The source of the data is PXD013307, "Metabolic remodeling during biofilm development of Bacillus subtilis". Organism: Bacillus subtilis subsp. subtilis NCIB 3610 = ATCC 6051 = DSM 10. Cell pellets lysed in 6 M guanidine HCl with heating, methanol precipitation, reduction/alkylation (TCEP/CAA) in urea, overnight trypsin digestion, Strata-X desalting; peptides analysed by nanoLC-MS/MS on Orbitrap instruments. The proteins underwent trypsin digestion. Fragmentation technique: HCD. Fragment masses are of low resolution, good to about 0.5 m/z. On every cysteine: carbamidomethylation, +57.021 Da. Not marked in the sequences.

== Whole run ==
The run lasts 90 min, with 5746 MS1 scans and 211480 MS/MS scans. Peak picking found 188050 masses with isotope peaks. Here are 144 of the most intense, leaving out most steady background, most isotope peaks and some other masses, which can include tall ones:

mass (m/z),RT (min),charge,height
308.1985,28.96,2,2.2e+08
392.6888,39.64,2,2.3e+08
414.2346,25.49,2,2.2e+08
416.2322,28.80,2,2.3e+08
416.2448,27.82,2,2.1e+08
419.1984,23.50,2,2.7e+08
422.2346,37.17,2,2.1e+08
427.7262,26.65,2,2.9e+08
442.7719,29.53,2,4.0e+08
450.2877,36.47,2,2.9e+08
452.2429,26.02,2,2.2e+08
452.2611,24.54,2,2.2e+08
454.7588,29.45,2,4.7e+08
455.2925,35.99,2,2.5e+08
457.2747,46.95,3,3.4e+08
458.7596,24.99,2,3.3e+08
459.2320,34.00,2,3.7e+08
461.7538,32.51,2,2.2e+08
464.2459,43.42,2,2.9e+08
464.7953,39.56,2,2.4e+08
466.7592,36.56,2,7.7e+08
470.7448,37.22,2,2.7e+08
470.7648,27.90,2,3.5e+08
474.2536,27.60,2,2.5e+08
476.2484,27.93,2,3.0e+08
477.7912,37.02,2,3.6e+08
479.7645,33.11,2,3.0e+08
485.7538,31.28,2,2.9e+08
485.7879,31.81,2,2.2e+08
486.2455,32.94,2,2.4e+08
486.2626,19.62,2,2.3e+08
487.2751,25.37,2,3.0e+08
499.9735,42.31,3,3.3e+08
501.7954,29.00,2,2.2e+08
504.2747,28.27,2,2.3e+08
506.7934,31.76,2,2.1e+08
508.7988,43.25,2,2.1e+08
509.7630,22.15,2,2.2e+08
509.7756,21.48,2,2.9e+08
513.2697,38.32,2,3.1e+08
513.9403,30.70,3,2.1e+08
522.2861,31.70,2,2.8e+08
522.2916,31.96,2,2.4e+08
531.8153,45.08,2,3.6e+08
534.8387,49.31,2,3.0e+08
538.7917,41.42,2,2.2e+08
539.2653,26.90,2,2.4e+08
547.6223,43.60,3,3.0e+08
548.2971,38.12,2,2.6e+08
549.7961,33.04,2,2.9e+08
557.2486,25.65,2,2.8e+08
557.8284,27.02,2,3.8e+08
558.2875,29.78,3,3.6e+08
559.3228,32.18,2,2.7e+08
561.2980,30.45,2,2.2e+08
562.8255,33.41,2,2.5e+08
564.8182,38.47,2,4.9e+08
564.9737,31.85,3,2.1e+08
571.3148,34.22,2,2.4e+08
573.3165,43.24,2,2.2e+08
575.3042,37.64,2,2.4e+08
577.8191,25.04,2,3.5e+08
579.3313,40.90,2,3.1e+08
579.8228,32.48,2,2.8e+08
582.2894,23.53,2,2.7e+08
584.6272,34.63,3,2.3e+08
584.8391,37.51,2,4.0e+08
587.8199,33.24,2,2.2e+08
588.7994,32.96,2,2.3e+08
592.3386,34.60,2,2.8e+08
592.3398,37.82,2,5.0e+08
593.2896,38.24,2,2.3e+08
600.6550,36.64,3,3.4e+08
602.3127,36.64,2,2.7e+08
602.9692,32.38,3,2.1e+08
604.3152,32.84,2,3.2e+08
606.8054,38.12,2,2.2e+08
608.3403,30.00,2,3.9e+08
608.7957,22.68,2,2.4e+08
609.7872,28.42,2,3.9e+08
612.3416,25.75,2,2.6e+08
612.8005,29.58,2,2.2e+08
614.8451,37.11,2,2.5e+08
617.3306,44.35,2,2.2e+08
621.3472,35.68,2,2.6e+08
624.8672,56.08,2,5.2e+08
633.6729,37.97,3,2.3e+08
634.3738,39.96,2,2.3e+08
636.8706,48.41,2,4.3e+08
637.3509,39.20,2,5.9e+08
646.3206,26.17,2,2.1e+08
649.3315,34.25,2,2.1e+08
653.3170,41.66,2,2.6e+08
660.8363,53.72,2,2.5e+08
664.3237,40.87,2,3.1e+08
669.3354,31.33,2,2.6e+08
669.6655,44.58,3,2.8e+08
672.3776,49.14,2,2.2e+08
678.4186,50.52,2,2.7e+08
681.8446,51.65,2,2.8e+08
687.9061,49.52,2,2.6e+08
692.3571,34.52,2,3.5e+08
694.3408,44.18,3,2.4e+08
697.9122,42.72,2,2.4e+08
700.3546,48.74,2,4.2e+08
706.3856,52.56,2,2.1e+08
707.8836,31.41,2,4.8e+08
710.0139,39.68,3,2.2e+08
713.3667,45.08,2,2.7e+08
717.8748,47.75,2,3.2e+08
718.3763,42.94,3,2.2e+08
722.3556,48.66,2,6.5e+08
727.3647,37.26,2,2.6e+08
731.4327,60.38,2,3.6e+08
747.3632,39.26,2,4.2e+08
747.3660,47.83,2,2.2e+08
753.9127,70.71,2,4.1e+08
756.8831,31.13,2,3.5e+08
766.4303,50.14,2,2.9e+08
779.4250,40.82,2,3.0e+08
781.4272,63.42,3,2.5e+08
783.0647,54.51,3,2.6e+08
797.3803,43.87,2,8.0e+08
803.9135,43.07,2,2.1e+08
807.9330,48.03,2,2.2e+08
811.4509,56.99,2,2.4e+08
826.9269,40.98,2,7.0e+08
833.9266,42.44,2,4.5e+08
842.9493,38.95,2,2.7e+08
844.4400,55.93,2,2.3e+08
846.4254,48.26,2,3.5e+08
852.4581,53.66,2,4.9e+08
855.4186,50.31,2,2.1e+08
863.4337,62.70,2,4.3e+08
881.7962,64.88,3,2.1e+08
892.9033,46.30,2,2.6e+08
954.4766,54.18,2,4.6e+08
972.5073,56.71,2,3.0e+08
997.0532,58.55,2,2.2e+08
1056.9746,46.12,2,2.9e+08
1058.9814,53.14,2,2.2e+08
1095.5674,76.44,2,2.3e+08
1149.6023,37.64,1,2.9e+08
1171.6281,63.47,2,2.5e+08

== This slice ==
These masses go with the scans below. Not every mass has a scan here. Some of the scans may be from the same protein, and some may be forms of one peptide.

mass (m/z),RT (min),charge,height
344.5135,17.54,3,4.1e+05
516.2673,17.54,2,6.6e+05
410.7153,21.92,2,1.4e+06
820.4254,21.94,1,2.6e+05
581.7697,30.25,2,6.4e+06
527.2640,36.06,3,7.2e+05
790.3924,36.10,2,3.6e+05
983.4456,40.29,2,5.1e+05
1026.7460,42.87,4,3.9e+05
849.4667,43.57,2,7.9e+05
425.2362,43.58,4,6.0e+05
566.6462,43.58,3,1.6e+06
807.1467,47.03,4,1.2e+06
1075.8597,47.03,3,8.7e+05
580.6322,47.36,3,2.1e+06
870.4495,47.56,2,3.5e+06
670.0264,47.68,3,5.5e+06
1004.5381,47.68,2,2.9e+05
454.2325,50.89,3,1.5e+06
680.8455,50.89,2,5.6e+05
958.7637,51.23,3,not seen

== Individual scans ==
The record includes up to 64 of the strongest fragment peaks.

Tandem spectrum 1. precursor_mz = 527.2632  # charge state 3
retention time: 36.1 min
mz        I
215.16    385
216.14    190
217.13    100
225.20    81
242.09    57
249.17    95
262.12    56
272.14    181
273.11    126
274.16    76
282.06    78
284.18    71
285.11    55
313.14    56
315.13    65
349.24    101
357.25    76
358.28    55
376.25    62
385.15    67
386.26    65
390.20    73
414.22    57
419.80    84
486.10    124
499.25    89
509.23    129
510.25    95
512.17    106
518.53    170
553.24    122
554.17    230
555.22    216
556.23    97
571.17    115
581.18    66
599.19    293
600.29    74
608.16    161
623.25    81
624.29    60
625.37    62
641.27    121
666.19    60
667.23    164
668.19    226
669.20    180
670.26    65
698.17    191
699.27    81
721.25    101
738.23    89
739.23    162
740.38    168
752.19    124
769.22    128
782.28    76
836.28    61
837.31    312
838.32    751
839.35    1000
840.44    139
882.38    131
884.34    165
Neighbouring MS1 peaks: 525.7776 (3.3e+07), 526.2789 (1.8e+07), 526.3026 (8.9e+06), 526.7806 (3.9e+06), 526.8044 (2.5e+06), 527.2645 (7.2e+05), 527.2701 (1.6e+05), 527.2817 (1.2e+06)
Peak assignments:
| m/z | ion |
|---|---|
| 262.12 | y2 +DK |
| 512.17 | y4 +YS |
| 641.27 | y5 +E |
| 769.22 | y6 +Q |
| 385.15 | y6(2+) |
| 882.38 | y7 +I |
| 215.16 | b4(2+) |
| 486.10 | b5 +G |
| 599.19 | b6 +I |
| 698.17 | b7 +V |
| 752.19 | y6-17 |
| 581.18 | b6-18 |
| 571.17 | a6 |
| 600.29 | b6 isotope |
| 699.27 | b7 isotope |
Sequence: HSFGGIVIQEYSDK 99%
Source protein: Beta-xylosidase (xynB, P94489)

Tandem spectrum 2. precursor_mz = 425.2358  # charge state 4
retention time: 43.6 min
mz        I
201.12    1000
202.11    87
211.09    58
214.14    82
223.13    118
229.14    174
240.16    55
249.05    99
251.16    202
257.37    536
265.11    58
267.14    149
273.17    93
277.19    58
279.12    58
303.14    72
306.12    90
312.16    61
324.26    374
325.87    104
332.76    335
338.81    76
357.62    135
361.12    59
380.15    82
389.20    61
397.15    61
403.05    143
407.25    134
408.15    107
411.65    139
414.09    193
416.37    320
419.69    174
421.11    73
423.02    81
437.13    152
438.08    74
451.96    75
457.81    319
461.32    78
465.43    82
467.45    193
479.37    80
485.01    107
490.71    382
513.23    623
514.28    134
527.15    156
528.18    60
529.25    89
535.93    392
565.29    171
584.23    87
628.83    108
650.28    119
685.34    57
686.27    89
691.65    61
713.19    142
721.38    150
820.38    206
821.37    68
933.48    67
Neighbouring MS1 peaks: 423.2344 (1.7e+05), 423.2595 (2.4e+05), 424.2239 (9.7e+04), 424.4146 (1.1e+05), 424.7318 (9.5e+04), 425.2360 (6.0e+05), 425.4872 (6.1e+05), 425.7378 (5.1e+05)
Peak assignments:
| m/z | ion |
|---|---|
| 303.14 | y2 +QR |
| 416.37 | y3 +L |
| 513.23 | y4 +P |
| 257.37 | y4(2+) |
| 650.28 | y5 +H |
| 325.87 | y5(2+) |
| 721.38 | y6 +A |
| 361.12 | y6(2+) |
| 820.38 | y7 +V |
| 933.48 | y8 +L |
| 467.45 | y8(2+) |
| 535.93 | y9(2+) +H |
| 357.62 | y9(3+) |
| 628.83 | y10(2+) +W |
| 419.69 | y10(3+) |
| 686.27 | y11(2+) +N |
| 457.81 | y11(3+) |
| 490.71 | y12(3+) +V |
| 229.14 | b2 +DL |
| 211.09 | b2-18 |
| 584.23 | b10-18(2+) |
| 201.12 | a2 |
| 514.28 | y4 isotope |
| 821.37 | y7 isotope |
Sequence: DLVNWHLVAHPLQR 99%
Source protein: Beta-xylosidase (xynB, P94489)

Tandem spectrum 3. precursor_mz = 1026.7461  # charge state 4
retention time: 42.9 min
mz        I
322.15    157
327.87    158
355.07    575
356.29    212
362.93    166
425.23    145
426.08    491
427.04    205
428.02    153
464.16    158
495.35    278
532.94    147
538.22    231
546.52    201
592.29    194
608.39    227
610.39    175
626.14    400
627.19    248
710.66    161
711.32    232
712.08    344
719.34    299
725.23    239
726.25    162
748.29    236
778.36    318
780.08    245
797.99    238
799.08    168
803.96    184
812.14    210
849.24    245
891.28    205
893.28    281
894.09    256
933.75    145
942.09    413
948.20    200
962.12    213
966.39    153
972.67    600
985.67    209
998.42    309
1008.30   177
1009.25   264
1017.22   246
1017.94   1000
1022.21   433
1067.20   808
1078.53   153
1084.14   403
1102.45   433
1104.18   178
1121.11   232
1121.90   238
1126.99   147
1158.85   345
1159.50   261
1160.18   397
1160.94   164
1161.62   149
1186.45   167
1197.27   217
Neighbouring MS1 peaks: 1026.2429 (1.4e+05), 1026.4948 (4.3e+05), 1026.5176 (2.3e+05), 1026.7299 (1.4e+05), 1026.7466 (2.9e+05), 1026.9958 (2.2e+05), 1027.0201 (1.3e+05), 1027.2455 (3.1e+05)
Peak assignments:
| m/z | ion |
|---|---|
| 778.36 | y6 |
| 1008.30 | y8 +DD |
| 998.42 | y17(2+) |
| 1102.45 | y19(2+) +AH |
| 1158.85 | y20(2+) +L |
| 1159.50 | y29(3+) |
| 355.07 | b3 +CGH |
| 426.08 | b4 +A |
| 626.14 | b6 +SI |
| 725.23 | b7 +V |
| 985.67 | b17(2+) |
| 893.28 | b15(2+) or y7 |
Sequence: CGHASIVQTHTDEWYLAHLTGRPIHPDDDSIFQQR isolated at M+3 75%; else CGHASIVQTHTDEWYLAHLTGRPIHPDDDSIFQ[+0.9840]QR isolated at M+2 10%; else CGHASIVQTHTDEWYLAHLTGRPIHPDDDSIFQQ[+0.9840]R isolated at M+2 10%
The extra dalton could be deamidation or an isotope peak.
Source protein: Beta-xylosidase (xynB, P94489)

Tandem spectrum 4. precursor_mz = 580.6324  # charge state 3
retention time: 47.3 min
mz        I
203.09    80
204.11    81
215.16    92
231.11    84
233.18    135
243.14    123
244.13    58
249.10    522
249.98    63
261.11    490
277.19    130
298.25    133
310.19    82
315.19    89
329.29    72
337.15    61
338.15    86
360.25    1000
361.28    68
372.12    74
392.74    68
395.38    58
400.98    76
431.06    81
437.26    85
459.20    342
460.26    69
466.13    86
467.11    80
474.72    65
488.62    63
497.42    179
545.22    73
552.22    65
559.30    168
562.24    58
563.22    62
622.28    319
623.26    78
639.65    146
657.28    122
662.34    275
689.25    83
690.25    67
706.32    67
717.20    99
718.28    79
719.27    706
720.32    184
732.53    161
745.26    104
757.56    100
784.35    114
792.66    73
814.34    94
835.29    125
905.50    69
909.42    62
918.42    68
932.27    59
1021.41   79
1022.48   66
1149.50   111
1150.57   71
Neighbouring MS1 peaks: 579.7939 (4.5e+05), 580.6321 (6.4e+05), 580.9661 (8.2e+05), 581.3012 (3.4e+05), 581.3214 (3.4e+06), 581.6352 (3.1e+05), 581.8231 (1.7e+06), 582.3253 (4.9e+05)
Peak assignments:
| m/z | ion |
|---|---|
| 204.11 | y2 +GK |
| 261.11 | y3 +G |
| 459.20 | y5 +VV |
| 622.28 | y6 +Y |
| 719.27 | y7 +P |
| 905.50 | y8 +W |
| 1149.50 | y10 +DE |
| 639.65 | y11(2+) +K |
| 732.53 | y12(2+) +W |
| 814.34 | y13(2+) +Y |
| 277.19 | b2 +LY |
| 706.32 | b5 +WKD |
| 835.29 | b6 +E |
| 1021.41 | b7 +W |
| 243.14 | y3-18 |
| 689.25 | b5-17 |
| 249.10 | a2 |
| 360.25 | y4 or y7(2+) |
| 460.26 | y5 isotope |
| 623.26 | y6 isotope |
| 720.32 | y7 isotope |
| 1150.57 | y10 isotope |
Sequence: LYWKDEWPYVVGGK 99%
Source protein: Beta-xylosidase (xynB, P94489)

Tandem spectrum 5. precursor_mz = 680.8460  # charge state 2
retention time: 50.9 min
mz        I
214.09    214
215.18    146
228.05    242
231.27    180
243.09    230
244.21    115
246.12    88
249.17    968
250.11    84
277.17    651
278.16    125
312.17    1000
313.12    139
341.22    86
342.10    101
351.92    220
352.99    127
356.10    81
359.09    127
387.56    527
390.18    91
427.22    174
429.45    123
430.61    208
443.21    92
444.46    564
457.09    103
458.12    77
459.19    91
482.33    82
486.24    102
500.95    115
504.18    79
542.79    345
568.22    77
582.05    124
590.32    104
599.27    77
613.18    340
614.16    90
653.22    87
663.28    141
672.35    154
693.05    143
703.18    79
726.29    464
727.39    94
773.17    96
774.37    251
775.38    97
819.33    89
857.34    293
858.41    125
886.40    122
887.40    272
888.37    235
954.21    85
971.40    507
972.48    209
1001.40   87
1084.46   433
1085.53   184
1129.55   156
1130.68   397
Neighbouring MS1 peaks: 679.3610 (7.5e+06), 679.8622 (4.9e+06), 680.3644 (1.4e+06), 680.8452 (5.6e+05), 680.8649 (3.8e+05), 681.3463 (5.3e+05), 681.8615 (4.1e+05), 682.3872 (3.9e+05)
Peak assignments:
| m/z | ion |
|---|---|
| 312.17 | y2 +HR |
| 427.22 | y3 +D |
| 613.18 | y4 +W |
| 726.29 | y5 +L |
| 857.34 | y6 +M |
| 429.45 | y6(2+) |
| 971.40 | y7 +N |
| 1084.46 | y8 +L |
| 542.79 | y8(2+) |
| 599.27 | y9(2+) +L |
| 277.17 | b2 +YL |
| 390.18 | b3 +L |
| 504.18 | b4 +N |
| 486.24 | b4-18 |
| 249.17 | a2 |
| 614.16 | y4 isotope |
| 727.39 | y5 isotope |
| 858.41 | y6 isotope |
| 972.48 | y7 isotope |
| 1085.53 | y8 isotope |
Sequence: YLLNMLWDHR 99%
Source protein: Beta-xylosidase (xynB, P94489)

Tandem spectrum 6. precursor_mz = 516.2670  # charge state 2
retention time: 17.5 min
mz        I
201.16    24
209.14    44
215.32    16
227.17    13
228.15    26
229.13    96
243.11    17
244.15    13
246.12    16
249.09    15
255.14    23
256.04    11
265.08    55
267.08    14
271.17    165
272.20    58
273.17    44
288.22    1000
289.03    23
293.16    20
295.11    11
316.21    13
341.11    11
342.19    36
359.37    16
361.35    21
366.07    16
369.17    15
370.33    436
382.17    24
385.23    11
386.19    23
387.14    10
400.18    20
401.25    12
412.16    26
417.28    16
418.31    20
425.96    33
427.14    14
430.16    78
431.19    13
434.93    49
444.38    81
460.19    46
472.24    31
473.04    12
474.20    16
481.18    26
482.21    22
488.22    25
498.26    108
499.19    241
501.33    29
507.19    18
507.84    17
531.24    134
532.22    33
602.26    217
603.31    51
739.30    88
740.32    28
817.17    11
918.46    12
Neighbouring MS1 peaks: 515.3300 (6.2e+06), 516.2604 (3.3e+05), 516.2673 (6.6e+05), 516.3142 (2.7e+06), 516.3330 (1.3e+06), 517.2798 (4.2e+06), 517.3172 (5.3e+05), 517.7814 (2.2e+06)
Peak assignments:
| m/z | ion |
|---|---|
| 460.19 | y4 |
| 531.24 | y5 +A |
| 602.26 | y6 +A |
| 739.30 | y7 +H |
| 370.33 | y7(2+) |
| 430.16 | b3 +YEH |
| 228.15 | y2-18 |
| 229.13 | y2-17 |
| 342.19 | y3-17 |
| 412.16 | b3-18 |
| 265.08 | a2 |
| 431.19 | b3 isotope |
| 532.22 | y5 isotope |
| 603.31 | y6 isotope |
| 740.32 | y7 isotope |
Sequence: YEHAATIAR 99%
Source protein: Beta-xylosidase (xynB, P94489)

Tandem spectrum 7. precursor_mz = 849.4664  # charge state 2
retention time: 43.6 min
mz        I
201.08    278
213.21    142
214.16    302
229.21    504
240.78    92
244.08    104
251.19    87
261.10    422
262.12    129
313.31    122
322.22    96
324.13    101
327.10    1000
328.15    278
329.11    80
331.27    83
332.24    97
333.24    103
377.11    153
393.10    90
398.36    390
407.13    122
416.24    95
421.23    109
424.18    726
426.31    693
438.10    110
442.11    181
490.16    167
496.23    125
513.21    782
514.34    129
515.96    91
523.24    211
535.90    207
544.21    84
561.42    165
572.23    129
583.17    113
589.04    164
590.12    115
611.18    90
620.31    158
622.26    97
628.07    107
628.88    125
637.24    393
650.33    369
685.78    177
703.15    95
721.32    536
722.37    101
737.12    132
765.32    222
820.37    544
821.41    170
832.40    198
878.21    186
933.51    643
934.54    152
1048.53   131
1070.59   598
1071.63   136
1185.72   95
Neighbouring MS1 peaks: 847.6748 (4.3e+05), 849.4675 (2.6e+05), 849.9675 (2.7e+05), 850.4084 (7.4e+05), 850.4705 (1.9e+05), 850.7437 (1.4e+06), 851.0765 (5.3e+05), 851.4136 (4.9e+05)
The same neutral mass as scan 2, in a different charge state and at about the same time. Shared peaks include that scan's y3, y4, y5, y6, y7, y8, y9(2+) and y10(2+).
Peak assignments:
| m/z | ion |
|---|---|
| 416.24 | y3 +LQR |
| 513.21 | y4 +P |
| 650.33 | y5 +H |
| 721.32 | y6 +A |
| 820.37 | y7 +V |
| 933.51 | y8 +L |
| 1070.59 | y9 +H |
| 535.90 | y9(2+) |
| 628.88 | y10(2+) +W |
| 229.21 | b2 +DL |
| 328.15 | b3 +V |
| 442.11 | b4 +N |
| 765.32 | b6 +WH |
| 1048.53 | b9 +LVA |
| 496.23 | y4-17 |
| 424.18 | b4-18 |
| 611.18 | b5-17 |
| 201.08 | a2 |
| 514.34 | y4 isotope |
| 722.37 | y6 isotope |
| 821.41 | y7 isotope |
| 934.54 | y8 isotope |
| 1071.63 | y9 isotope |
Sequence: DLVNWHLVAHPLQR 99%
Source protein: Beta-xylosidase (xynB, P94489)

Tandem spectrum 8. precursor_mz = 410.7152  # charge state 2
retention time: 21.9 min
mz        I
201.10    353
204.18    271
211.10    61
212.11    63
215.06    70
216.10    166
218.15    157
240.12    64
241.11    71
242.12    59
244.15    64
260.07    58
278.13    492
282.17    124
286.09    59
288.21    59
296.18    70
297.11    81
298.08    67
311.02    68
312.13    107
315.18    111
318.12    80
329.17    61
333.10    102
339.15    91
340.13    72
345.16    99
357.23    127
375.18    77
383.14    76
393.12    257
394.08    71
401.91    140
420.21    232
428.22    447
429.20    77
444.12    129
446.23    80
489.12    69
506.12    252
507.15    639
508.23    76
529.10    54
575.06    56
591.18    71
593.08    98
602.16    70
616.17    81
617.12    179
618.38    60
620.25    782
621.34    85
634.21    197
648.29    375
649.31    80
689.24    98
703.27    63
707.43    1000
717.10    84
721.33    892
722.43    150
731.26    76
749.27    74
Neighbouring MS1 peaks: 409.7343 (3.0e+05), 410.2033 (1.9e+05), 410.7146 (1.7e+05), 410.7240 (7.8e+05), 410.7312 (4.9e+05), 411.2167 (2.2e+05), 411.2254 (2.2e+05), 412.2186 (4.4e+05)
Peak assignments:
| m/z | ion |
|---|---|
| 278.13 | y2 +MK |
| 393.12 | y3 +D |
| 506.12 | y4 +L |
| 634.21 | y5 +Q |
| 721.33 | y6 +S |
| 315.18 | b3 +VSQ |
| 428.22 | b4 +L |
| 260.07 | y2-18 |
| 375.18 | y3-18 |
| 703.27 | y6-18 |
| 297.11 | b3-18 |
| 401.91 | p-18(2+) |
| 394.08 | y3 isotope |
| 429.20 | b4 isotope |
| 722.43 | y6 isotope |
Sequence: VSQLDMK 99%
Source protein: Beta-xylosidase (xynB, P94489)

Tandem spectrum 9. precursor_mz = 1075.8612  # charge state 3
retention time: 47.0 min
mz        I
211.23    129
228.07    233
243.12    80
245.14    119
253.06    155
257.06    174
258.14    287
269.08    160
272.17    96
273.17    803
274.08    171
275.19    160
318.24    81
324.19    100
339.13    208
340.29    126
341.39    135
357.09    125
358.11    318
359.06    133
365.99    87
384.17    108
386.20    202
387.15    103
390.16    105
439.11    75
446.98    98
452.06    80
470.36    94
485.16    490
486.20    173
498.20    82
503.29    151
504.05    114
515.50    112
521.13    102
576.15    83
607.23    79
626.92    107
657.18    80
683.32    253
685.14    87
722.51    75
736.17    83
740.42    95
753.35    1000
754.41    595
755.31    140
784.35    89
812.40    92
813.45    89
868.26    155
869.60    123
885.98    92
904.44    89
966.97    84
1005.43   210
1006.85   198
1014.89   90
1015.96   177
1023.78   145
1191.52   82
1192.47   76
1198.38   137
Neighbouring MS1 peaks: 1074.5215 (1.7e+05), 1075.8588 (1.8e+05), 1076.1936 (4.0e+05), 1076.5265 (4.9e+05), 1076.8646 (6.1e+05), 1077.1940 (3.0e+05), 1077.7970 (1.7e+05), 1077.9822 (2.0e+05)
Peak assignments:
| m/z | ion |
|---|---|
| 485.16 | y4 |
| 243.12 | y4(2+) |
| 753.35 | y7 +PGN |
| 868.26 | y8 +D |
| 1005.43 | y9 +H |
| 503.29 | y9(2+) |
| 1191.52 | y10 +W |
| 1014.89 | y18(2+) |
| 273.17 | b3 +SAN |
| 386.20 | b4 +I |
| 257.06 | y2-18 |
| 498.20 | b5-17 |
| 245.14 | a3 |
| 358.11 | a4 |
| 258.14 | y2-17 or b5(2+) |
| 486.20 | y4 isotope |
| 754.41 | y7 isotope |
| 1192.47 | y10 isotope |
Sequence: SANIEGPYEVHPDNPILTSWHDPGNPLQK 90%
Source protein: Beta-xylosidase (xynB, P94489)

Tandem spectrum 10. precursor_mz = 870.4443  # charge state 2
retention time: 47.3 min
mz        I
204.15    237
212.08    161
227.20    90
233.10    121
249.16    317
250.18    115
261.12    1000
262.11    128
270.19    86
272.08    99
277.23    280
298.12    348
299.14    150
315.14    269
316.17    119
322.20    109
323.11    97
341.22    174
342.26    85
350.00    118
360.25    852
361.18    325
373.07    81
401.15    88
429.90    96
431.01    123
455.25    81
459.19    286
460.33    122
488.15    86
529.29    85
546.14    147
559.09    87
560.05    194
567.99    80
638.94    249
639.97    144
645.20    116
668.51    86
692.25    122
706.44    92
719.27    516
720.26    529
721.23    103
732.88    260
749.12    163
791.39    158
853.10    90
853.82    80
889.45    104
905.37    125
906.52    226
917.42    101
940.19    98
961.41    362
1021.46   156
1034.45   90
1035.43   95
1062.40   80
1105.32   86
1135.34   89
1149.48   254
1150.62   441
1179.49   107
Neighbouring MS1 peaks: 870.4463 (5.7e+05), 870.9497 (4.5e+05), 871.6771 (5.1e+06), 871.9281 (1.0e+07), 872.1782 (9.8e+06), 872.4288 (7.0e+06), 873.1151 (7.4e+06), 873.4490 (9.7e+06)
Same neutral mass as scan 4, in a different charge state and at about the same time. Recurring here: that scan's b5, b7, y2, y3, y5, y7, y8 and y10.
Peak assignments:
| m/z | ion |
|---|---|
| 204.15 | y2 +GK |
| 261.12 | y3 +G |
| 360.25 | y4 +V |
| 459.19 | y5 +V |
| 719.27 | y7 +PY |
| 905.37 | y8 +W |
| 1034.45 | y9 +E |
| 1149.48 | y10 +D |
| 277.23 | b2 +LY |
| 706.44 | b5 +WKD |
| 1021.46 | b7 +EW |
| 249.16 | a2 |
| 460.33 | y5 isotope |
Sequence: LYWKDEWPYVVGGK 99%
Source protein: Beta-xylosidase (xynB, P94489)

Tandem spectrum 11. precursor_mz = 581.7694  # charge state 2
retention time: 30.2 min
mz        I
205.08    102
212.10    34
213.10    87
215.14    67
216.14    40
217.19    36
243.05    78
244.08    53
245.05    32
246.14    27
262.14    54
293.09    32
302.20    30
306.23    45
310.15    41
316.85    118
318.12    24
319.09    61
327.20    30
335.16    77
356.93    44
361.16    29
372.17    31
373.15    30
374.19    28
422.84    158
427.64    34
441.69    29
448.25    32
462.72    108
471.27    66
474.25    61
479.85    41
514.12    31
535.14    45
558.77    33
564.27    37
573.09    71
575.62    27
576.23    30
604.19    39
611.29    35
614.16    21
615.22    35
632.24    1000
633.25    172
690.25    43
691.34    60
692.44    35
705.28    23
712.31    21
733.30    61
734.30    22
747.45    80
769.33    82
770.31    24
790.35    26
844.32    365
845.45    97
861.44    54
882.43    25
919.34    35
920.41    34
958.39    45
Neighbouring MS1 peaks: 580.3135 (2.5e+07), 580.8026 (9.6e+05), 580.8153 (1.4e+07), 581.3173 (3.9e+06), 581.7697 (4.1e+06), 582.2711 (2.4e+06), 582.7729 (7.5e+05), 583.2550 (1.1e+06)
Peak assignments:
| m/z | ion |
|---|---|
| 335.16 | y2 +CR |
| 448.25 | y3 +I |
| 535.14 | y4 +S |
| 632.24 | y5 +P |
| 316.85 | y5(2+) |
| 844.32 | y7 +PD |
| 422.84 | y7(2+) |
| 958.39 | y8 +N |
| 205.08 | b2 +GF |
| 319.09 | b3 +N |
| 318.12 | y2-17 |
| 615.22 | y5-17 |
| 514.12 | b5-17 |
| 611.29 | b6-17 |
| 633.25 | y5 isotope |
| 845.45 | y7 isotope |
Sequence: GFNPDPSICR 99%
Source protein: Beta-xylosidase (xynB, P94489)

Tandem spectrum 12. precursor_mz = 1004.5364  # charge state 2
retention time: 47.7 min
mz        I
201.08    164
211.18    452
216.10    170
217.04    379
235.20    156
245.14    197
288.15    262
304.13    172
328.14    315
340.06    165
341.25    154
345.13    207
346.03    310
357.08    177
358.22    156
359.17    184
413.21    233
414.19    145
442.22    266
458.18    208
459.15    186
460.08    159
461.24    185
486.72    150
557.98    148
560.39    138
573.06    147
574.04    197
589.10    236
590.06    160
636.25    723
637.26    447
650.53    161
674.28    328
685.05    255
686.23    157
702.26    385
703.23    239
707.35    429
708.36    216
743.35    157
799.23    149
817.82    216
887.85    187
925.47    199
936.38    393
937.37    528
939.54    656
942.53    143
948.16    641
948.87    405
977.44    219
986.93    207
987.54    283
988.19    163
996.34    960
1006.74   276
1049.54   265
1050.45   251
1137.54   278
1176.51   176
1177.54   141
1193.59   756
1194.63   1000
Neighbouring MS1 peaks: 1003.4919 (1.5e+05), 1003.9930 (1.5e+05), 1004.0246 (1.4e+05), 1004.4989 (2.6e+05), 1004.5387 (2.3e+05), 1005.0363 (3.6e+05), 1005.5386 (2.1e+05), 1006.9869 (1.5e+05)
Peak assignments:
| m/z | ion |
|---|---|
| 288.15 | y2 +LR |
| 636.25 | y5 +PNH |
| 707.35 | y6 +A |
| 936.38 | y8 +TQ |
| 1049.54 | y9 +L |
| 1193.59 | y11 +GS |
| 948.16 | y17(2+) |
| 211.18 | b2 +IP |
| 702.26 | b6 |
| 340.06 | b3-18 |
| 674.28 | a6 |
| 708.36 | y6 isotope |
Sequence: IPFTNELGSLTQAPNHLR 99%
Source protein: Beta-xylosidase (xynB, P94489)

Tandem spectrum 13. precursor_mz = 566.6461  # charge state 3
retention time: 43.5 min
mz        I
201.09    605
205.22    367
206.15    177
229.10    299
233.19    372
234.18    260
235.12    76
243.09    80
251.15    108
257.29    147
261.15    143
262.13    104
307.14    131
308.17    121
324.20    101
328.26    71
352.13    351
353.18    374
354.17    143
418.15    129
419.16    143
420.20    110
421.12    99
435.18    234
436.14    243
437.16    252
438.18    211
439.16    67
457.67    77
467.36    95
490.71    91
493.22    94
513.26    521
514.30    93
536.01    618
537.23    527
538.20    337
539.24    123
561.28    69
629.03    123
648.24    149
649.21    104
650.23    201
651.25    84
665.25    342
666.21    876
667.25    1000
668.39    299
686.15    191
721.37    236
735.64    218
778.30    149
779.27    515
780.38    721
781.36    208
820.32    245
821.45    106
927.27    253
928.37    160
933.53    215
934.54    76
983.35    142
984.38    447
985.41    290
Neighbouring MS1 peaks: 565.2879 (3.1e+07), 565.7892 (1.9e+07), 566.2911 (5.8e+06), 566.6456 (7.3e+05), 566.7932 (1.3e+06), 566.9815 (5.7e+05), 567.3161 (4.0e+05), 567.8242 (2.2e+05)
The same neutral mass as scan 7, at another charge and at about the same time. The peaks in common include scan 7's b3, y4, y5, y6, y7, y8, y9(2+) and y10(2+).
Peak assignments:
| m/z | ion |
|---|---|
| 513.26 | y4 |
| 257.29 | y4(2+) |
| 650.23 | y5 +H |
| 721.37 | y6 +A |
| 820.32 | y7 +V |
| 933.53 | y8 +L |
| 467.36 | y8(2+) |
| 536.01 | y9(2+) +H |
| 629.03 | y10(2+) +W |
| 686.15 | y11(2+) +N |
| 457.67 | y11(3+) |
| 735.64 | y12(2+) +V |
| 229.10 | b2 +DL |
| 328.26 | b3 +V |
| 201.09 | a2 |
| 514.30 | y4 isotope |
| 651.25 | y5 isotope |
| 821.45 | y7 isotope |
| 934.54 | y8 isotope |
Sequence: DLVNWHLVAHPLQR 99%
Source protein: Beta-xylosidase (xynB, P94489)

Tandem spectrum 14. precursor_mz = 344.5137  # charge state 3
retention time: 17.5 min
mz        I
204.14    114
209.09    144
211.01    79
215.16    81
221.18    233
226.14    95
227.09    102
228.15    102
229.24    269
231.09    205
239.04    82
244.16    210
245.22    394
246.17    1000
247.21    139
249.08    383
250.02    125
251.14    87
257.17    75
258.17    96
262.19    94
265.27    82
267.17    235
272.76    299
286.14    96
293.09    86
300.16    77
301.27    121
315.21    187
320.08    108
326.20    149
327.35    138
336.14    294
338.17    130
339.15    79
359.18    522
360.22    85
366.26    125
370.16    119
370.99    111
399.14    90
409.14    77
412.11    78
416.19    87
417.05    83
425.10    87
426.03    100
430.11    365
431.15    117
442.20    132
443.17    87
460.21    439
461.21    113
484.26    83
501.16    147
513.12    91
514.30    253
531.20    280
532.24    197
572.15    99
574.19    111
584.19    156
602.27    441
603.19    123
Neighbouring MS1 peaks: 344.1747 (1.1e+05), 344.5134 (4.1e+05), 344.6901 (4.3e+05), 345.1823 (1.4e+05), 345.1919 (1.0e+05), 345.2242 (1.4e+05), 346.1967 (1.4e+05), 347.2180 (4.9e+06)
Same neutral mass as scan 6, in a different charge state and at about the same time. The peaks in common include that scan's b3, y4, y5, y6 and y7(2+).
Peak assignments:
| m/z | ion |
|---|---|
| 246.17 | y2 +AR |
| 359.18 | y3 +I |
| 460.21 | y4 +T |
| 531.20 | y5 +A |
| 602.27 | y6 +A |
| 370.16 | y7(2+) +H |
| 293.09 | b2 +YE |
| 430.11 | b3 +H |
| 501.16 | b4 +A |
| 572.15 | b5 +A |
| 257.17 | y5-18(2+) |
| 412.11 | b3-18 |
| 360.22 | y3 isotope |
| 431.15 | b3 isotope |
| 461.21 | y4 isotope |
| 603.19 | y6 isotope |
Sequence: YEHAATIAR 99%
Source protein: Beta-xylosidase (xynB, P94489)

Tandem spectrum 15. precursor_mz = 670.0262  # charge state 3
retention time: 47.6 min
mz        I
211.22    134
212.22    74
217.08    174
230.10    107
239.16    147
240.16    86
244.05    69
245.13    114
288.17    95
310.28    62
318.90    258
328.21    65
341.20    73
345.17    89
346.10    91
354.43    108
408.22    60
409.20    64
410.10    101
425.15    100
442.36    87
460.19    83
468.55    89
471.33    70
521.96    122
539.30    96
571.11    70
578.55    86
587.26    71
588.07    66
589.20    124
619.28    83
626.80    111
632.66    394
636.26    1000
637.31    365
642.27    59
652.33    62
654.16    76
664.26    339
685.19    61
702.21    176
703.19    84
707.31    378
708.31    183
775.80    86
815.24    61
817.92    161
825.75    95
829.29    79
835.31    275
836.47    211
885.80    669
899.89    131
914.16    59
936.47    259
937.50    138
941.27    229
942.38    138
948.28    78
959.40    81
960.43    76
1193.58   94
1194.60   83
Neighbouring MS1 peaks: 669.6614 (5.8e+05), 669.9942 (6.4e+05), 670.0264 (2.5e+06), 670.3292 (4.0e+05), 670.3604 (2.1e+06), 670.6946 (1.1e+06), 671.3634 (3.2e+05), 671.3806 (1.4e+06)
The same neutral mass as scan 12, at another charge and at about the same time. The peaks in common include scan 12's b6, y2, y5, y6, y8 and y11.
Peak assignments:
| m/z | ion |
|---|---|
| 288.17 | y2 +LR |
| 425.15 | y3 +H |
| 539.30 | y4 +N |
| 636.26 | y5 +P |
| 318.90 | y5(2+) |
| 707.31 | y6 +A |
| 835.31 | y7 +Q |
| 936.47 | y8 +T |
| 1193.58 | y11 +GSL |
| 775.80 | y14(2+) +NEL |
| 825.75 | y15(2+) +T |
| 899.89 | y16(2+) +F |
| 632.66 | y17(3+) +P |
| 702.21 | b6 |
| 815.24 | b7 +L |
| 959.40 | b9 +GS |
| 587.26 | b11(2+) +LT |
| 619.28 | y5-17 |
| 685.19 | b6-17 |
| 471.33 | b9-18(2+) |
| 642.27 | b12-18(2+) |
| 664.26 | p-18(3+) |
| 637.31 | y5 isotope |
| 703.19 | b6 isotope |
| 708.31 | y6 isotope |
| 937.50 | y8 isotope |
| 1194.60 | y11 isotope |
Sequence: IPFTNELGSLTQAPNHLR 99%
Source protein: Beta-xylosidase (xynB, P94489)

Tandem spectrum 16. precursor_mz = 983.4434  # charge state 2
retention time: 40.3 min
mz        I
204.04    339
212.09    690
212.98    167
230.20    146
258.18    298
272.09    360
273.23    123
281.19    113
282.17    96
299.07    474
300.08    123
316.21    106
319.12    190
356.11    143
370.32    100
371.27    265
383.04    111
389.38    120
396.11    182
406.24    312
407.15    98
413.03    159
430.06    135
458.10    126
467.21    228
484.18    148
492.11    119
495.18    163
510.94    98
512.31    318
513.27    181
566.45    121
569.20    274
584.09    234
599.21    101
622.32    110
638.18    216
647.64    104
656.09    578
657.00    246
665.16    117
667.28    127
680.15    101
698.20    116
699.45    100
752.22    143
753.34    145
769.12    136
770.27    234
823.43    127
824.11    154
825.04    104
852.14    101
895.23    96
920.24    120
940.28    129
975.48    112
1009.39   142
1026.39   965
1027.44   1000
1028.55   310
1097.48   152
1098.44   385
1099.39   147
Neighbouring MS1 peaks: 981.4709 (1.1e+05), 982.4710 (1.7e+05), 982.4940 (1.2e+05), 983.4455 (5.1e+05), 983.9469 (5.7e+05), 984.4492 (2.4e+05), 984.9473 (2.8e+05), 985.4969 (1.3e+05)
Peak assignments:
| m/z | ion |
|---|---|
| 204.04 | y2 +GK |
| 319.12 | y3 +D |
| 406.24 | y4 +S |
| 569.20 | y5 +Y |
| 656.09 | y6 +S |
| 1026.39 | y9 +PCL |
| 1097.48 | y10 +A |
| 383.04 | b4 |
| 584.09 | b7 +SGG |
| 940.28 | b10 +VWA |
| 638.18 | y6-18 |
| 665.16 | b8-18 |
| 1009.39 | y9-17 or a11 |
| 407.15 | y4 isotope |
| 657.00 | y6 isotope |
Sequence: GNPNSGGVWAPCLSYSDGK 99%
Source protein: Beta-xylosidase (xynB, P94489)

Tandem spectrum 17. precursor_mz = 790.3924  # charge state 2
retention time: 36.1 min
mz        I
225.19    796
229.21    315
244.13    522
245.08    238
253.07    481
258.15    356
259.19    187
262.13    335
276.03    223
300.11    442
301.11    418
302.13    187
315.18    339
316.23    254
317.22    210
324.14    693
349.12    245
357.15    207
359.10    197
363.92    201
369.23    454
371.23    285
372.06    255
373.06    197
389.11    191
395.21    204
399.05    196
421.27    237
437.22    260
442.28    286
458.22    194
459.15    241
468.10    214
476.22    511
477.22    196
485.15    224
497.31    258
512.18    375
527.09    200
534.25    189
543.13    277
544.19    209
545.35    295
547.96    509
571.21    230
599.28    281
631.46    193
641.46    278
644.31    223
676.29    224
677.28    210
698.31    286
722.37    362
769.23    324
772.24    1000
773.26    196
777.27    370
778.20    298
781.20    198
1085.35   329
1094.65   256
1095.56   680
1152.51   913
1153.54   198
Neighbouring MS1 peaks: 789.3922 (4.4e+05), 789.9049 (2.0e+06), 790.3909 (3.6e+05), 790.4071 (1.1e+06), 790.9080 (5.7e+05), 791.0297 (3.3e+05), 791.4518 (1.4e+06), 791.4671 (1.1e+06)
Same neutral mass as scan 1, in a different charge state and at about the same time. The peaks in common include scan 1's b6, b7, y2, y4 and y6.
Peak assignments:
| m/z | ion |
|---|---|
| 262.13 | y2 +DK |
| 349.12 | y3 +S |
| 512.18 | y4 +Y |
| 769.23 | y6 +QE |
| 1094.65 | y9 +IVI |
| 547.96 | y9(2+) |
| 225.19 | b2 +HS |
| 599.28 | b6 |
| 698.31 | b7 +V |
| 468.10 | b5-18 |
| 458.22 | a5 |
| 571.21 | a6 |
| 781.20 | p-18(2+) |
Sequence: HSFGGIVIQEYSDK 99%
Source protein: Beta-xylosidase (xynB, P94489)

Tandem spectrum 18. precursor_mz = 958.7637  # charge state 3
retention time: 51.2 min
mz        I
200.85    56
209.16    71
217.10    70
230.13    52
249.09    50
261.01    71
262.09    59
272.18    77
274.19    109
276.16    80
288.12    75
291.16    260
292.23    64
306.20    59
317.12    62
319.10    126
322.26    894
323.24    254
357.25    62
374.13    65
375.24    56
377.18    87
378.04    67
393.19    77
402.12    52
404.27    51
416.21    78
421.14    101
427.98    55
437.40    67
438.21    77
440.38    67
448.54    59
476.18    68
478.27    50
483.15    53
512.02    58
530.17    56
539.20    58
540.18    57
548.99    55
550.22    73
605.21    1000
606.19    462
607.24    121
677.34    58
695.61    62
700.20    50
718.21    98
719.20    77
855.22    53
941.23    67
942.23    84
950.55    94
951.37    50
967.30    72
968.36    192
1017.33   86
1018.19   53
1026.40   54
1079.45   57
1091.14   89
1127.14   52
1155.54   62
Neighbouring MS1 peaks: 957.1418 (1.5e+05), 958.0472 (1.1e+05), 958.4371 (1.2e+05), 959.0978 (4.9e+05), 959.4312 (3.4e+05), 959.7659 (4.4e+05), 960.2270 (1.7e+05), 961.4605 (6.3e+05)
Peak assignments:
| m/z | ion |
|---|---|
| 322.26 | y2 +FR |
| 605.21 | y5 +PAD |
| 718.21 | y6 +I |
| 1026.40 | y9 +GNH |
| 1017.33 | y18(2+) |
| 319.10 | b4 |
| 677.34 | b8-18 |
| 291.16 | a4 |
| 606.19 | y5 isotope |
Sequence: GGGFFTGAFVGMQCQDTSGNHIPADFR 90%
Source protein: Beta-xylosidase (xynB, P94489)

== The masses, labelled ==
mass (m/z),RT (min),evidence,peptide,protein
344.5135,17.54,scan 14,YEHAATIAR,xynB
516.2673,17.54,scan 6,YEHAATIAR,xynB
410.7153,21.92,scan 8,VSQLDMK,xynB
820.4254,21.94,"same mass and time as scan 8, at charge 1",VSQLDMK,xynB
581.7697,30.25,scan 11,GFNPDPSICR,xynB
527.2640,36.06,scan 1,HSFGGIVIQEYSDK,xynB
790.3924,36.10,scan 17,HSFGGIVIQEYSDK,xynB
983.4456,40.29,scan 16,GNPNSGGVWAPCLSYSDGK,xynB
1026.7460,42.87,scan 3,CGHASIVQTHTDEWYLAHLTGRPIHPDDDSIFQQR isolated at M+3 (uncertain),xynB
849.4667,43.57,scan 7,DLVNWHLVAHPLQR,xynB
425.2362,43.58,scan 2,DLVNWHLVAHPLQR,xynB
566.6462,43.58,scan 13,DLVNWHLVAHPLQR,xynB
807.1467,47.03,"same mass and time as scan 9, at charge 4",SANIEGPYEVHPDNPILTSWHDPGNPLQK,xynB
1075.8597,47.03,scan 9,SANIEGPYEVHPDNPILTSWHDPGNPLQK,xynB
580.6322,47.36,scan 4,LYWKDEWPYVVGGK,xynB
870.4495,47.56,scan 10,LYWKDEWPYVVGGK,xynB
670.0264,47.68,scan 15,IPFTNELGSLTQAPNHLR,xynB
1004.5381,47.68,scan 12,IPFTNELGSLTQAPNHLR,xynB
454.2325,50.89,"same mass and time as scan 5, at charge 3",YLLNMLWDHR,xynB
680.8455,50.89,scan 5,YLLNMLWDHR,xynB
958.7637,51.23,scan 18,GGGFFTGAFVGMQCQDTSGNHIPADFR,xynB

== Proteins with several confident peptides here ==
- Scans 1, 2, 3, 4, 5, 6, 7, 8, 9, 10, 11, 12, 13, 14, 15, 16, 17 and 18: 12 peptides of Beta-xylosidase (xynB, P94489). These scans cover residues 10-19, 44-83, 139-148, 152-165, 208-280, 294-307, 347-364 and 500-526 of its 533 residues.